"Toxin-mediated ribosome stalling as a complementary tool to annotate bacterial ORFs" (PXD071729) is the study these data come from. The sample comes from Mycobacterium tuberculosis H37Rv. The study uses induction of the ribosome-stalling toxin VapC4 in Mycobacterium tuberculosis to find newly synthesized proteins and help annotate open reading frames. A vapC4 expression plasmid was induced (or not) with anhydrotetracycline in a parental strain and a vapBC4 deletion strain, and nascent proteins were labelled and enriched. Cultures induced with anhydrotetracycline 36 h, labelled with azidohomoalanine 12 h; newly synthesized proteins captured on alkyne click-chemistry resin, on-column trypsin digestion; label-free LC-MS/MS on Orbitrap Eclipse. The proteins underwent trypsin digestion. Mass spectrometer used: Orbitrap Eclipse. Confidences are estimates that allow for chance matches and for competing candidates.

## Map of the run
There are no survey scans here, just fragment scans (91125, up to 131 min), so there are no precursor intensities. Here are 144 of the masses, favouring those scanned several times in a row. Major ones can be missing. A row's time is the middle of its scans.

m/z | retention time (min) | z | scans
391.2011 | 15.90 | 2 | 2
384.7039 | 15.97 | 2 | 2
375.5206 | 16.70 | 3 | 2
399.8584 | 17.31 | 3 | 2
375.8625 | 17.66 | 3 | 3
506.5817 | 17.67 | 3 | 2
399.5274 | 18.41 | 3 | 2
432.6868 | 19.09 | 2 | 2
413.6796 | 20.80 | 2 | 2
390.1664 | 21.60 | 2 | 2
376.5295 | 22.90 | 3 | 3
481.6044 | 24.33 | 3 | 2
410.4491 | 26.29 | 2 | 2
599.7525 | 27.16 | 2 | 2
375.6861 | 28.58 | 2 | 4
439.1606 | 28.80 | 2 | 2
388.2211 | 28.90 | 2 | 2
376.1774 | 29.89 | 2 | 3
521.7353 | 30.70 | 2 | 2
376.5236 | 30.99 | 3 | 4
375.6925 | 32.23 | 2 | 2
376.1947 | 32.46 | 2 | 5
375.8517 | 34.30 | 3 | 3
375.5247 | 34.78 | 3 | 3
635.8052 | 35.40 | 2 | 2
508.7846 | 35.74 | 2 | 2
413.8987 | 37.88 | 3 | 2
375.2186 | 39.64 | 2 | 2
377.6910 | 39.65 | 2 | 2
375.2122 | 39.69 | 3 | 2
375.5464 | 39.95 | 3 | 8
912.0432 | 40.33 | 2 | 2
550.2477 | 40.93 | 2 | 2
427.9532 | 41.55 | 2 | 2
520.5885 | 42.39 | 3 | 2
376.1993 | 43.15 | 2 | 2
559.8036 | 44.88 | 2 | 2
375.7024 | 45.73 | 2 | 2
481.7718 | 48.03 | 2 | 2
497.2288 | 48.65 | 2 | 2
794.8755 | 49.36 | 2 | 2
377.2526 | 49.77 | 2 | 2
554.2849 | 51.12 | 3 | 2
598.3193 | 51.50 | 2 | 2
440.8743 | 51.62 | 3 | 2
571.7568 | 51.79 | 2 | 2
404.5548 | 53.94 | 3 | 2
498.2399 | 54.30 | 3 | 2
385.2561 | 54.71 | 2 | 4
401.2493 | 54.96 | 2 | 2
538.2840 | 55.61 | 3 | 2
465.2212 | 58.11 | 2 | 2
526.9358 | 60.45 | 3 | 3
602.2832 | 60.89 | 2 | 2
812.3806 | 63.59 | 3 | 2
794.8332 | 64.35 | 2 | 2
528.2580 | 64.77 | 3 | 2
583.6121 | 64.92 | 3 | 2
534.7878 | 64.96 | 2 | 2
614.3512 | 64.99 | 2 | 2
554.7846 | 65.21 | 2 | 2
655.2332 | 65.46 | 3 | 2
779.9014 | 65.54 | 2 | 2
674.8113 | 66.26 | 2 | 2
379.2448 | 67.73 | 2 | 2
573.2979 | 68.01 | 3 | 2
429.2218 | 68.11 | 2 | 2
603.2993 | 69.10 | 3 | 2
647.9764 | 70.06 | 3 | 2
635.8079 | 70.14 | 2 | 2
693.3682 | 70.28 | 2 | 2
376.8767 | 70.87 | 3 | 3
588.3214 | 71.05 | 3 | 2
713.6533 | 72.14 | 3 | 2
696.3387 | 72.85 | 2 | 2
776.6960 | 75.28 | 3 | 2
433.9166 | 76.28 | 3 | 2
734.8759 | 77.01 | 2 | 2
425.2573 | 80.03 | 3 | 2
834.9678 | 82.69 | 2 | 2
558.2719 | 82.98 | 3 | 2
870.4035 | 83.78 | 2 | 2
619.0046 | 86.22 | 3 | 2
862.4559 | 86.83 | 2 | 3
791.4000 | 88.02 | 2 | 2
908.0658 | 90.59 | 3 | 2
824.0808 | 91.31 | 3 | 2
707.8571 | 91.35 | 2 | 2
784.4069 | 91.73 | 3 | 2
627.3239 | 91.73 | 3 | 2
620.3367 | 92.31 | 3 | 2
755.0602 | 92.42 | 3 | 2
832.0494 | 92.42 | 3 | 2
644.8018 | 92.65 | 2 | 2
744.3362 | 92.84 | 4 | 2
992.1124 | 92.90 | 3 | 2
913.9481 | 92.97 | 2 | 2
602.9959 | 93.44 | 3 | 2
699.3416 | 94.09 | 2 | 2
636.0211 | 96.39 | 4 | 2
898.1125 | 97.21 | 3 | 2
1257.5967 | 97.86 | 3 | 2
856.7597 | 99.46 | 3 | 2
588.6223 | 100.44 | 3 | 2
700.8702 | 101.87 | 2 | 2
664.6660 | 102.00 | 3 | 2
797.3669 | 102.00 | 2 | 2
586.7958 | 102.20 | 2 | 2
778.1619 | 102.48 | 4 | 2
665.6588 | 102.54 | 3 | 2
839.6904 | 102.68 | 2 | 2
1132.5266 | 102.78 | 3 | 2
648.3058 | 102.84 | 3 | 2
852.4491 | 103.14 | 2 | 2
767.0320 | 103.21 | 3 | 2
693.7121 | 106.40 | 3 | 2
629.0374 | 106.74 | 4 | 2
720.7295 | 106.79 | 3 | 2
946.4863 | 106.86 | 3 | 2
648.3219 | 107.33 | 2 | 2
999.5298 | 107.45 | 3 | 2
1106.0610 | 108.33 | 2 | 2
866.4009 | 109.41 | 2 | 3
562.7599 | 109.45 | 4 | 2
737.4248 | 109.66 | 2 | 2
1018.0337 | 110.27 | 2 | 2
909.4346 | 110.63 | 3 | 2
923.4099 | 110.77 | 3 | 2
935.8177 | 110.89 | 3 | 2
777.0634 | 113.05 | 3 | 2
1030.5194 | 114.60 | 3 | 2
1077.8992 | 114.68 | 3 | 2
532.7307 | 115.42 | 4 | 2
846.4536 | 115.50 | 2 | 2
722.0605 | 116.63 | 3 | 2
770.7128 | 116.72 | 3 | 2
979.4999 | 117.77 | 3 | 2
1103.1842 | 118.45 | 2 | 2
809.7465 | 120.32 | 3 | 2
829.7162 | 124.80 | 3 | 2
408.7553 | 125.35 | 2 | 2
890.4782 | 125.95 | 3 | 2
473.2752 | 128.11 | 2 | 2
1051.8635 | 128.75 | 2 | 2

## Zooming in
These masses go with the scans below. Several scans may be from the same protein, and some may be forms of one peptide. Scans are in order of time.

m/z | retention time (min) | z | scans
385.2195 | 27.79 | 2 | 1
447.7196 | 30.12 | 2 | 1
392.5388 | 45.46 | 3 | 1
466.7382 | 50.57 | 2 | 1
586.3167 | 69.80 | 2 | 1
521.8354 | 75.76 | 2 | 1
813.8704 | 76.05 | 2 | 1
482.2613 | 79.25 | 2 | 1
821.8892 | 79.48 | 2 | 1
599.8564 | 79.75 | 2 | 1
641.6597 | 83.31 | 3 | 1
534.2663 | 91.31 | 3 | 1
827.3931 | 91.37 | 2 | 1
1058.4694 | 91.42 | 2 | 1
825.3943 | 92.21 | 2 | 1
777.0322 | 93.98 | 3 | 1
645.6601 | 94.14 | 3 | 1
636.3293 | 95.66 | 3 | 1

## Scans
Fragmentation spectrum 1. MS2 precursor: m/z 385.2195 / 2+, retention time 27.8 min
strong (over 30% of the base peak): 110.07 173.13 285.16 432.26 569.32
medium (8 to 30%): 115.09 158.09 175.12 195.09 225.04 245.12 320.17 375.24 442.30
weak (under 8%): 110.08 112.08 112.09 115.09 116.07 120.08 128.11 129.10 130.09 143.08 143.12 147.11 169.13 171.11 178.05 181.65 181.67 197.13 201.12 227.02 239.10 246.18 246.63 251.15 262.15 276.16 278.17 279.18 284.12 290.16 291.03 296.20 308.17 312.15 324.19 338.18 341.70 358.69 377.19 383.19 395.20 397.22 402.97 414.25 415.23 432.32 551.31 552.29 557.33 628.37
Putative peptide: SLHGLSR [99%]
Peak labels: 110.07 (Imm-H); 112.09 (Imm-R-NH3); 143.12 (internal-GL-CO); 158.09 (y1-NH3); 171.11 (internal-GL); 173.13 (a2); 175.12 (y1); 195.09 (internal-HG); 201.12 (b2); 245.12 (y2-NH3); 251.15 (internal-LH); 262.15 (y2); 276.16 (y5-H2O^2+); 285.16 (y5^2+); 308.17 (internal-LHG); 320.17 (b3-H2O); 338.18 (b3); 341.70 (y6^2+); 375.24 (y3); 377.19 (b4-H2O); 395.20 (b4); 415.23 (y4-NH3); 432.26 (y4); 551.31 (y5-H2O); 552.29 (y5-NH3); 569.32 (y5)

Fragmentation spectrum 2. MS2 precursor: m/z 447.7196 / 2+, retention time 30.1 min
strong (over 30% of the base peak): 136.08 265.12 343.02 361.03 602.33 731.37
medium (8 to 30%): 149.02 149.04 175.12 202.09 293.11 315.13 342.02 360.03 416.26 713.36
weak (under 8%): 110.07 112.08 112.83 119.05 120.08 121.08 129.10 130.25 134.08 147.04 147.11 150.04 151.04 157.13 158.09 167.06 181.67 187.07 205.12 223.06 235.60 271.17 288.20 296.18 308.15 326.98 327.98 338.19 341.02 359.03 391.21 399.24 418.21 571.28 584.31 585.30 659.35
Putative peptide: YEGEQIR [99%]
Peak labels: 136.08 (Imm-Y); 158.09 (y1-NH3); 175.12 (y1); 187.07 (internal-EG); 265.12 (a2); 271.17 (y2-NH3); 288.20 (y2); 293.11 (b2); 315.13 (internal-GEQ); 399.24 (y3-NH3); 416.26 (y3); 584.31 (y5-H2O); 585.30 (y5-NH3); 602.33 (y5); 713.36 (y6-H2O); 731.37 (y6)

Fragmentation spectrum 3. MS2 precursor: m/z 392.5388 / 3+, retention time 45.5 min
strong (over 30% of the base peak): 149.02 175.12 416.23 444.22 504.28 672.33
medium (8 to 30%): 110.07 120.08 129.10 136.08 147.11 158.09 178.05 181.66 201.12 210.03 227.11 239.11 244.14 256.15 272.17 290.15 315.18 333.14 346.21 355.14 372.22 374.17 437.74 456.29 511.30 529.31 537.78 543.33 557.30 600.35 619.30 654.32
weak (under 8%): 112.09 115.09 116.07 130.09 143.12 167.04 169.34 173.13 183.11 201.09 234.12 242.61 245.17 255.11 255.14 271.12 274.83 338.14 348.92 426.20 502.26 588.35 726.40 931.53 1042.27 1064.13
Putative peptide: SRAELDLTDR [99%]
Peak labels: 112.09 (Imm-R-NH3); 158.09 (b3^2+); 175.12 (y1); 201.09 (internal-AE); 227.11 (b2-NH3); 244.14 (b2); 290.15 (y2); 315.18 (b3); 374.17 (y3-NH3); 416.23 (a4); 444.22 (b4); 504.28 (y4); 529.31 (a5); 557.30 (b5); 619.30 (y5); 654.32 (b6-H2O); 672.33 (b6)

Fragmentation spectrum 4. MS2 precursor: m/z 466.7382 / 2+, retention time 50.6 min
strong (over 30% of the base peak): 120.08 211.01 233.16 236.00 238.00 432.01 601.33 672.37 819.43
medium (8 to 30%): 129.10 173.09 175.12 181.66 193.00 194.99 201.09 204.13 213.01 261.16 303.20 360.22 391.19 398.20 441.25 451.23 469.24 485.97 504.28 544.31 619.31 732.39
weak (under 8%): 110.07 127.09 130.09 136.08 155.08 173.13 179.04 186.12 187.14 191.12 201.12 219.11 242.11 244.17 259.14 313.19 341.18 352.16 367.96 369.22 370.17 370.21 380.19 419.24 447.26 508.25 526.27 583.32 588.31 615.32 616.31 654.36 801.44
Relative to scan 3, this peptide measures about 243.13 Da lighter. Shared peaks include that scan's y1, y4 and y5. Moved by the same mass: that scan's b4 to 201.09 (b2 here).
Putative peptide: AELDLTDR [90%]
Peak labels: 173.09 (a2); 175.12 (y1); 201.09 (b2); 391.19 (y3); 504.28 (y4); 619.31 (y5); 732.39 (y6)

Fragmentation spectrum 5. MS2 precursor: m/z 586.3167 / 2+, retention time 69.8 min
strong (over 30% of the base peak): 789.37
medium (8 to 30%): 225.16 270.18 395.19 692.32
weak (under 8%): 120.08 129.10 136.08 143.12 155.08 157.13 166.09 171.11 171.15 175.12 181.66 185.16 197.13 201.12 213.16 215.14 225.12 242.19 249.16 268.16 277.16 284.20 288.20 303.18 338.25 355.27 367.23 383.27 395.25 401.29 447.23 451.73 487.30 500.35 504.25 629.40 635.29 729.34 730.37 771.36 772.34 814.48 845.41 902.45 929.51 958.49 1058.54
Putative peptide: LGVLPGMGGSQR [99%]
Peak labels: 143.12 (a2); 155.08 (internal-PG); 171.11 (b2); 175.12 (y1); 185.16 (internal-VL-CO); 213.16 (internal-VL); 242.19 (a3); 268.16 (internal-LPG); 270.18 (b3); 303.18 (y2); 355.27 (a4); 367.23 (internal-GVLP); 383.27 (b4); 395.19 (y8^2+); 447.23 (y4); 451.73 (y9^2+); 504.25 (y5); 635.29 (y6); 692.32 (y7); 771.36 (y8-H2O); 772.34 (y8-NH3); 789.37 (y8); 902.45 (y9); 1058.54 (y11)

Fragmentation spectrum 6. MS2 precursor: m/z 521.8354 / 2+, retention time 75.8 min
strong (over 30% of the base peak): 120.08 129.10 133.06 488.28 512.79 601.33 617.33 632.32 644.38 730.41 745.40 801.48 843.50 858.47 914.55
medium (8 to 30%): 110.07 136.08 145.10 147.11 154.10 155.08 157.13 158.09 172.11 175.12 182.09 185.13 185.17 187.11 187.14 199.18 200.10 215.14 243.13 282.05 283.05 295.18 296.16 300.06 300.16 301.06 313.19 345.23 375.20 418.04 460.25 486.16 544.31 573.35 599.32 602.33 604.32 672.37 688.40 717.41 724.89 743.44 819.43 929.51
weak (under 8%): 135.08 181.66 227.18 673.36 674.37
Putative peptide: KLLDVSVLR [90%]
Peak labels: 158.09 (y1-NH3); 175.12 (y1); 688.40 (y6); 801.48 (y7); 914.55 (y8)
Probable second peptide in the scan: LADVALDIGR, 2+, precursor 521.80. Ions: 185.13 (b2); 300.16 (b3); 345.23 (y3); 460.25 (y4); 644.38 (y6); 743.44 (y7); 858.47 (y8); 929.51 (y9)

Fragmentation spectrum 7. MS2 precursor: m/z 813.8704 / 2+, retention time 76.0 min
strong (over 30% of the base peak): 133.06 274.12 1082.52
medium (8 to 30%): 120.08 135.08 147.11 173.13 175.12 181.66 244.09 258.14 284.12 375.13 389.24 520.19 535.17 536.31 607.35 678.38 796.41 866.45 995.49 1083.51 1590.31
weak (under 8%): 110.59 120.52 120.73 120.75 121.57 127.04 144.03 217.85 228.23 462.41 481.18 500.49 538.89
Putative peptide: ATEDQSEGMAAFIEK [99%]
Peak labels: 120.08 (Imm-F); 147.11 (y1); 258.14 (y2-H2O); 274.12 (internal-MAA); 284.12 (b3-H2O); 389.24 (y3); 536.31 (y4); 607.35 (y5); 678.38 (y6); 866.45 (y8); 995.49 (y9); 1082.52 (y10)

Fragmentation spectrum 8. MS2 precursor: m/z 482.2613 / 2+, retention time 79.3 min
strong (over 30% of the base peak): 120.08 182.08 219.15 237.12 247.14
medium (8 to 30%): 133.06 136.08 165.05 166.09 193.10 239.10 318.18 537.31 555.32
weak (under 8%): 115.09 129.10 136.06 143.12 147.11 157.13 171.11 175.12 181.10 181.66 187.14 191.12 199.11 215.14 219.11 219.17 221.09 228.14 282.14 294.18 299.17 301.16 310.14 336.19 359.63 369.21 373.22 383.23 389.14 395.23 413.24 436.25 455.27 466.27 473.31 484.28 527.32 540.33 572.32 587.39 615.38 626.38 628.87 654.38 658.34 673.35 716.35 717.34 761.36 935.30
Putative peptide: TPTIAAVAGY [99%]
Peak labels: 136.08 (Imm-Y); 171.11 (a2); 181.10 (b2-H2O); 182.08 (y1); 199.11 (b2); 221.09 (y2-H2O); 228.14 (internal-VAG); 239.10 (y2); 282.14 (b3-H2O); 299.17 (internal-AVAG); 310.14 (y3); 383.23 (internal-PTIA); 395.23 (b4-H2O); 413.24 (b4); 466.27 (b5-H2O); 484.28 (b5); 527.32 (a6); 537.31 (b6-H2O); 555.32 (b6); 654.38 (b7)

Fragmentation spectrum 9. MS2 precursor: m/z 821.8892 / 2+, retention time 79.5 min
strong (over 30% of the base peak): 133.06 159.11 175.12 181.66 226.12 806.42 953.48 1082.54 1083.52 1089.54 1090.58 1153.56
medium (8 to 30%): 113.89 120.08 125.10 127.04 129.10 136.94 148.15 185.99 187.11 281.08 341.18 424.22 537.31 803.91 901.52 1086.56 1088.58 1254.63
Putative peptide: SVSDTAEFGGYLSGPR [90%]
Peak labels: 120.08 (Imm-F); 159.11 (a2); 175.12 (y1); 187.11 (b2); 806.42 (y8); 953.48 (y9); 1082.54 (y10); 1153.56 (y11); 1254.63 (y12)

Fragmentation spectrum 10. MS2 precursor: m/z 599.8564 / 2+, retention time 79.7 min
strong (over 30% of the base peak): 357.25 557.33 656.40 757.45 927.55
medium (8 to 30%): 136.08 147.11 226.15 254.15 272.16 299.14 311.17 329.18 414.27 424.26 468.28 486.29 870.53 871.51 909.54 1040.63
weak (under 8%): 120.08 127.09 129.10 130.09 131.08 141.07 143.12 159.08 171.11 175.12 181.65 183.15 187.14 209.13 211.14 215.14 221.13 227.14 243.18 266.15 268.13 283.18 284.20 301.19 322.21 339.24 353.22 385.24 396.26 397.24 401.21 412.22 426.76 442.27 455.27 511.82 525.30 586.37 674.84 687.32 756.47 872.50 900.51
Putative peptide: GTLGLTVAEPIK [99%]
Peak labels: 129.10 (y1-H2O); 130.09 (y1-NH3); 131.08 (a2); 141.07 (b2-H2O); 143.12 (internal-LG-CO); 147.11 (y1); 159.08 (b2); 171.11 (internal-LG); 183.15 (internal-PI-CO); 187.14 (internal-TL-CO); 211.14 (internal-PI); 215.14 (internal-TL); 254.15 (b3-H2O); 272.16 (b3); 284.20 (internal-LGL); 301.19 (a4); 311.17 (b4-H2O); 329.18 (b4); 339.24 (y3-H2O); 357.25 (y3); 385.24 (internal-TLGL); 414.27 (a5); 424.26 (b5-H2O); 426.76 (y8-H2O^2+); 442.27 (b5); 455.27 (y9-H2O^2+); 468.28 (y4-H2O); 486.29 (y4); 511.82 (y10-H2O^2+); 525.30 (b6-H2O); 557.33 (y5); 656.40 (y6); 757.45 (y7); 870.53 (y8); 909.54 (y9-H2O); 927.55 (y9); 1040.63 (y10)

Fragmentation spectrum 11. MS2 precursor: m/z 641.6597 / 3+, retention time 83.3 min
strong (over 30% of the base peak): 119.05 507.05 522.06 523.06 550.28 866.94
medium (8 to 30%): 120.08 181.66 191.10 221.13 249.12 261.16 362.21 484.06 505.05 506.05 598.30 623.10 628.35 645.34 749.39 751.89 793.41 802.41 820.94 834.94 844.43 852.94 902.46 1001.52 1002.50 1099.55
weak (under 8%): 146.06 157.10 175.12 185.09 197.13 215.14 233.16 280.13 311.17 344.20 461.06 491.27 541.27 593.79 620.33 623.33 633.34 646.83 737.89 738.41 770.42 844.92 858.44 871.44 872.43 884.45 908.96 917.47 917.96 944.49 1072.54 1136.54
Putative peptide: LRDLM(ox)SW(kyn)VDRPITETA [85%]
Peak labels: 191.10 (y2); 620.33 (precursor-CH4SO^3+); 645.34 (b5); 646.83 (b10^2+); 751.89 (b12^2+); 793.41 (b13-H2O^2+); 802.41 (b13^2+); 866.94 (b14^2+); 884.45 (y8-H2O); 902.46 (y8); 908.96 (b15-NH3^2+); 917.47 (b15^2+); 1001.52 (y9); 1072.54 (b9-CH4SO); 1136.54 (b9)

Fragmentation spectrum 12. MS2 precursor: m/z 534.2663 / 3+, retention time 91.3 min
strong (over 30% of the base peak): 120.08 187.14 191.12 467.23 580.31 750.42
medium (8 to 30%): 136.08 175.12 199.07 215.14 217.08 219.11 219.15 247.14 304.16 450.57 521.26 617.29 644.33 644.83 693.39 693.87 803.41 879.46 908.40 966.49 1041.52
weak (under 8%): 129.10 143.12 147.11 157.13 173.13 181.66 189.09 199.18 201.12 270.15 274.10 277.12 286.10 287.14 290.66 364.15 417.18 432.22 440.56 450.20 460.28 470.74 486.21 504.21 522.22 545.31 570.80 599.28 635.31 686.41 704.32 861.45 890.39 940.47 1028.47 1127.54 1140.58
Putative peptide: AFESSLSEGLLYER [99%]
Peak labels: 120.08 (Imm-F); 136.08 (Imm-Y); 173.13 (internal-SL-CO); 175.12 (y1); 189.09 (internal-ES-CO); 191.12 (a2); 199.07 (internal-ES-H2O); 201.12 (internal-SL); 217.08 (internal-ES); 219.11 (b2); 274.10 (internal-SEG); 277.12 (internal-FE); 287.14 (y2-NH3); 290.66 (y4^2+); 304.16 (y2); 364.15 (internal-FES); 417.18 (b4-H2O); 450.20 (y3-NH3); 467.23 (y3); 504.21 (b5-H2O); 522.22 (b5); 580.31 (y4); 617.29 (b6-H2O); 635.31 (b6); 693.39 (y5); 704.32 (b7-H2O); 750.42 (y6); 861.45 (y7-H2O); 879.46 (y7); 890.39 (b9-H2O); 908.40 (b9); 966.49 (y8)
Probable second peptide in the scan: TIVFVTHDIDEALK, 3+, precursor 534.29. Ions: 147.11 (y1); 215.14 (b2); 460.28 (y4); 803.41 (y7); 940.47 (y8); 1041.52 (y9)

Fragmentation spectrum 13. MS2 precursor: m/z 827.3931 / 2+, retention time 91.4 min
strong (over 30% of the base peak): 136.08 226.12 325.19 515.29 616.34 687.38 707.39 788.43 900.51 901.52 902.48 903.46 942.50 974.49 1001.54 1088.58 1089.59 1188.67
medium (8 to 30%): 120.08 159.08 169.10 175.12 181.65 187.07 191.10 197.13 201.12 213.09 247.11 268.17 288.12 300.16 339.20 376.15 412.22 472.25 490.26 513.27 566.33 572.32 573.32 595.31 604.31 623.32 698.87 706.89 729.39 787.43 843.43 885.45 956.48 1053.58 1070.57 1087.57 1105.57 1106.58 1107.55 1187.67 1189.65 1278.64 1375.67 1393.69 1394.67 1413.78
Putative peptide: DLM(ox)SW(kyn)VDRPITETA [25%]
Peak labels: 191.10 (y2); 201.12 (a2); 376.15 (b3); 787.43 (y7); 885.45 (y8-NH3); 1001.54 (y9); 1278.64 (y11)

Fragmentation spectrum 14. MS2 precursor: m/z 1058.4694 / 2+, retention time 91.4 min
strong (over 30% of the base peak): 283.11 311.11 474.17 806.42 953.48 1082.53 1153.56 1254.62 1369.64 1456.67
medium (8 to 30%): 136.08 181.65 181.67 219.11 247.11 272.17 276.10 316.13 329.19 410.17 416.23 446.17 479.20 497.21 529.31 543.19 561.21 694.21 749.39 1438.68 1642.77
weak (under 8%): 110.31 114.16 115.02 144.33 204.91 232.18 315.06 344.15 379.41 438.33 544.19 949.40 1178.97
Compared with scan 9, this peptide measures about 473.16 Da heavier. Recurring here: scan 9's y8, y9, y10, y11 and y12.
Putative peptide: M(ox)YYSVSDTAEFGGYLSGPR [99%]
Peak labels: 136.08 (Imm-Y); 247.11 (b2-CH4SO); 272.17 (y2); 283.11 (a2); 311.11 (b2); 329.19 (y3); 410.17 (b3-CH4SO); 416.23 (y4); 446.17 (a3); 474.17 (b3); 497.21 (b4-CH4SO); 529.31 (y5); 543.19 (b4-H2O); 561.21 (b4); 749.39 (y7); 806.42 (y8); 953.48 (y9); 1082.53 (y10); 1153.56 (y11); 1254.62 (y12); 1369.64 (y13); 1438.68 (y14-H2O); 1456.67 (y14); 1642.77 (y16)

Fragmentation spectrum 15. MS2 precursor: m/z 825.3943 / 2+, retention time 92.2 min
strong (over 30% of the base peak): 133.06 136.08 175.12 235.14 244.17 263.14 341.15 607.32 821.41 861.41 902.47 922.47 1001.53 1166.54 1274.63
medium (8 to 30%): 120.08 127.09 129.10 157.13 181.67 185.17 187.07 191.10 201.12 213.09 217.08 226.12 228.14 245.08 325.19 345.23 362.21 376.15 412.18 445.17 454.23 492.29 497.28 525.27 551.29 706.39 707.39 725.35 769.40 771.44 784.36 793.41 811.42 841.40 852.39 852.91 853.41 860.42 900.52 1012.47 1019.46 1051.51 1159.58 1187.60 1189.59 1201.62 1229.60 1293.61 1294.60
Putative peptide: DLM(ox)SWVDRPITETA [99%]
Peak labels: 191.10 (y2); 201.12 (a2); 376.15 (b3); 1001.53 (y9); 1019.46 (b8); 1187.60 (y10); 1229.60 (b10); 1274.63 (y11)

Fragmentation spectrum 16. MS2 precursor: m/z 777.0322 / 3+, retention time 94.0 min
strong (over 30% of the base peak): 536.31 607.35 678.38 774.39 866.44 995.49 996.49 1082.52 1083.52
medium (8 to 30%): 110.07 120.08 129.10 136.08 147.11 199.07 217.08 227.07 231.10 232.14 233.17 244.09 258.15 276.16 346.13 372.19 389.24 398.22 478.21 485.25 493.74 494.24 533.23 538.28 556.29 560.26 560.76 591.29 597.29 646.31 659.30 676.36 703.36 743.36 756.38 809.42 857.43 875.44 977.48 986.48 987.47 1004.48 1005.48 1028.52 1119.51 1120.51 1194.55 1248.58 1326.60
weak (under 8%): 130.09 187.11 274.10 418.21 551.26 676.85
Relative to scan 7, this peptide measures about 702.35 Da heavier. Shared peaks include that scan's y1, y3, y4, y5, y6, y8, y9 and y10.
Putative peptide: LFHSAFATEDQSEGMAAFIEK [99%]
Peak labels: 110.07 (Imm-H); 120.08 (Imm-F); 129.10 (y1-H2O); 130.09 (y1-NH3); 147.11 (y1); 199.07 (internal-SE-H2O); 217.08 (internal-SE); 231.10 (internal-TE); 233.17 (a2); 244.09 (internal-DQ); 258.15 (y2-H2O); 274.10 (internal-SEG); 276.16 (y2); 346.13 (internal-TED); 389.24 (y3); 398.22 (b3); 485.25 (b4); 493.74 (b9-H2O^2+); 536.31 (y4); 538.28 (b5-H2O); 551.26 (b10-H2O^2+); 556.29 (b5); 560.26 (b10^2+); 560.76 (b10^2+ M+1); 607.35 (y5); 678.38 (y6); 703.36 (b6); 756.38 (b7-H2O); 774.39 (b7); 809.42 (y7); 857.43 (b8-H2O); 866.44 (y8); 875.44 (b8); 977.48 (y9-H2O); 986.48 (b9-H2O); 987.47 (b9-H2O M+1); 995.49 (y9); 996.49 (y9 M+1); 1004.48 (b9); 1082.52 (y10); 1083.52 (y10 M+1); 1119.51 (b10); 1120.51 (b10 M+1)
Probable second peptide in the scan: KVVDGVVSDEIVYLTADEEDRHVVAQANSPIDADGR, 5+, precursor 777.19. Ions: 232.14 (y2); 418.21 (y4); 533.23 (y5); 646.31 (y6); 1028.52 (b10)

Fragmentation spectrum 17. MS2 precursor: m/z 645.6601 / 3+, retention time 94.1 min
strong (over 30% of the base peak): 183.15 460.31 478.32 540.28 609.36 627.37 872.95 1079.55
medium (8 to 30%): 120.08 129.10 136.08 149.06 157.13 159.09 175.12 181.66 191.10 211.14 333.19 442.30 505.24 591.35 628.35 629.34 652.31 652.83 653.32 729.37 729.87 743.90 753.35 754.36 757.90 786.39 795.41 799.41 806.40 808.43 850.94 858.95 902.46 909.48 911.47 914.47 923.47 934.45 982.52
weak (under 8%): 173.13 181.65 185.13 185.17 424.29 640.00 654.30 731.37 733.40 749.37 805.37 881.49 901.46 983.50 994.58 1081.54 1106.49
Against scan 11, this peptide measures about 12.00 Da heavier. Shared peaks include scan 11's y2 and y8. Shifted by that mass, divided by the ion's charge: that scan's b10^2+ to 652.83, b12^2+ to 757.90, b13^2+ to 808.43, b14^2+ to 872.95, b15^2+ to 923.47.
Putative peptide: LRDLMSW(diox)VDRPITETA [80%]; alternatively LRDLM(diox)SWVDRPITETA [5%]
Too few site-determining ions to place the modification firmly.
Peak labels under the best match: 159.09 (Imm-W); 191.10 (y2); 629.34 (b5); 640.00 (precursor-NH3^3+); 652.83 (b10^2+); 749.37 (b12-NH3^2+); 757.90 (b12^2+); 799.41 (b13-H2O^2+); 808.43 (b13^2+); 872.95 (b14^2+); 902.46 (y8); 914.47 (b15-H2O^2+); 923.47 (b15^2+); 934.45 (b7)

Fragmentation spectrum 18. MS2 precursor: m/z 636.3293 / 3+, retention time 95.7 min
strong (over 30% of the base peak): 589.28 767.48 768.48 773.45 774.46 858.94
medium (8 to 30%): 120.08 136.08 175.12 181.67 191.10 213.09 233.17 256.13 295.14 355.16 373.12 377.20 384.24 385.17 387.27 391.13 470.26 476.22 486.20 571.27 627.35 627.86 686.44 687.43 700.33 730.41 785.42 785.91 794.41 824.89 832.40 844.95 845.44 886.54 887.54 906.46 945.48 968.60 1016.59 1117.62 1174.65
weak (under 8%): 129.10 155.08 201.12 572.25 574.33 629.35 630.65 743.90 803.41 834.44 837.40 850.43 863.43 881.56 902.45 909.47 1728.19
Putative peptide: LRDLMSW(kyn)VDRPITETA [35%]
Peak labels: 191.10 (y2); 629.35 (b5); 630.65 (precursor-NH3^3+); 743.90 (b12^2+); 785.42 (b13-H2O^2+); 785.91 (b13-NH3^2+); 794.41 (b13^2+); 850.43 (b14-NH3^2+); 858.94 (b14^2+); 902.45 (y8); 906.46 (b7); 909.47 (b15^2+)

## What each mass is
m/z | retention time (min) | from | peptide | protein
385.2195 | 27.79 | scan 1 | SLHGLSR | rplF
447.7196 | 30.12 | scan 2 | YEGEQIR | rplF
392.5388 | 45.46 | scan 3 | SRAELDLTDR | epiA
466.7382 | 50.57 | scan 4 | AELDLTDR | epiA
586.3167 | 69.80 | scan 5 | LGVLPGMGGSQR | echA8
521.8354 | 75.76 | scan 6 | KLLDVSVLR | epiA
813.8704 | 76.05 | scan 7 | ATEDQSEGMAAFIEK | echA8
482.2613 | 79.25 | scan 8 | TPTIAAVAGY | echA8
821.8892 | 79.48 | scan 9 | SVSDTAEFGGYLSGPR | ilvC
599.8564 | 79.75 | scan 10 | GTLGLTVAEPIK | rplF
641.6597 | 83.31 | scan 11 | LRDLM(ox)SW(kyn)VDRPITETA | ilvC
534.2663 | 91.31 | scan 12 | AFESSLSEGLLYER | echA8
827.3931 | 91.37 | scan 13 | DLM(ox)SW(kyn)VDRPITETA (only a guess) | ilvC, if the peptide is right
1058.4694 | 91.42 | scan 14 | M(ox)YYSVSDTAEFGGYLSGPR | ilvC
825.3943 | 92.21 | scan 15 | DLM(ox)SWVDRPITETA | ilvC
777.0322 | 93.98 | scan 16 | LFHSAFATEDQSEGMAAFIEK | echA8
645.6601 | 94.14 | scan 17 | LRDLMSW(diox)VDRPITETA (site uncertain) | ilvC
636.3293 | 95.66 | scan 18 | LRDLMSW(kyn)VDRPITETA (only a guess) | ilvC, if the peptide is right

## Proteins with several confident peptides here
- Scans 1, 2 and 10: 3 peptides of Large ribosomal subunit protein uL6 (rplF, P9WH81). These scans cover residues 31-42, 64-70 and 165-171 of its 179 residues.
- Scans 3, 4 and 6: 3 peptides of GDP-L-fucose synthase (epiA, P71791). These scans cover residues 45-54 and 284-292 of its 322 residues.
- Scans 5, 7, 8, 12 and 16: 5 peptides of Probable enoyl-CoA hydratase EchA8 (echA8, P9WNN9). These scans cover residues 95-104, 134-145, 214-227 and 229-249 of its 257 residues.
- Scans 9, 11, 14, 15 and 17: 4 peptides of Ketol-acid reductoisomerase (NADP(+)) (ilvC, P9WKJ7). These scans cover residues 248-266 and 322-337 of its 337 residues. Scans 13 and 18 may belong here too.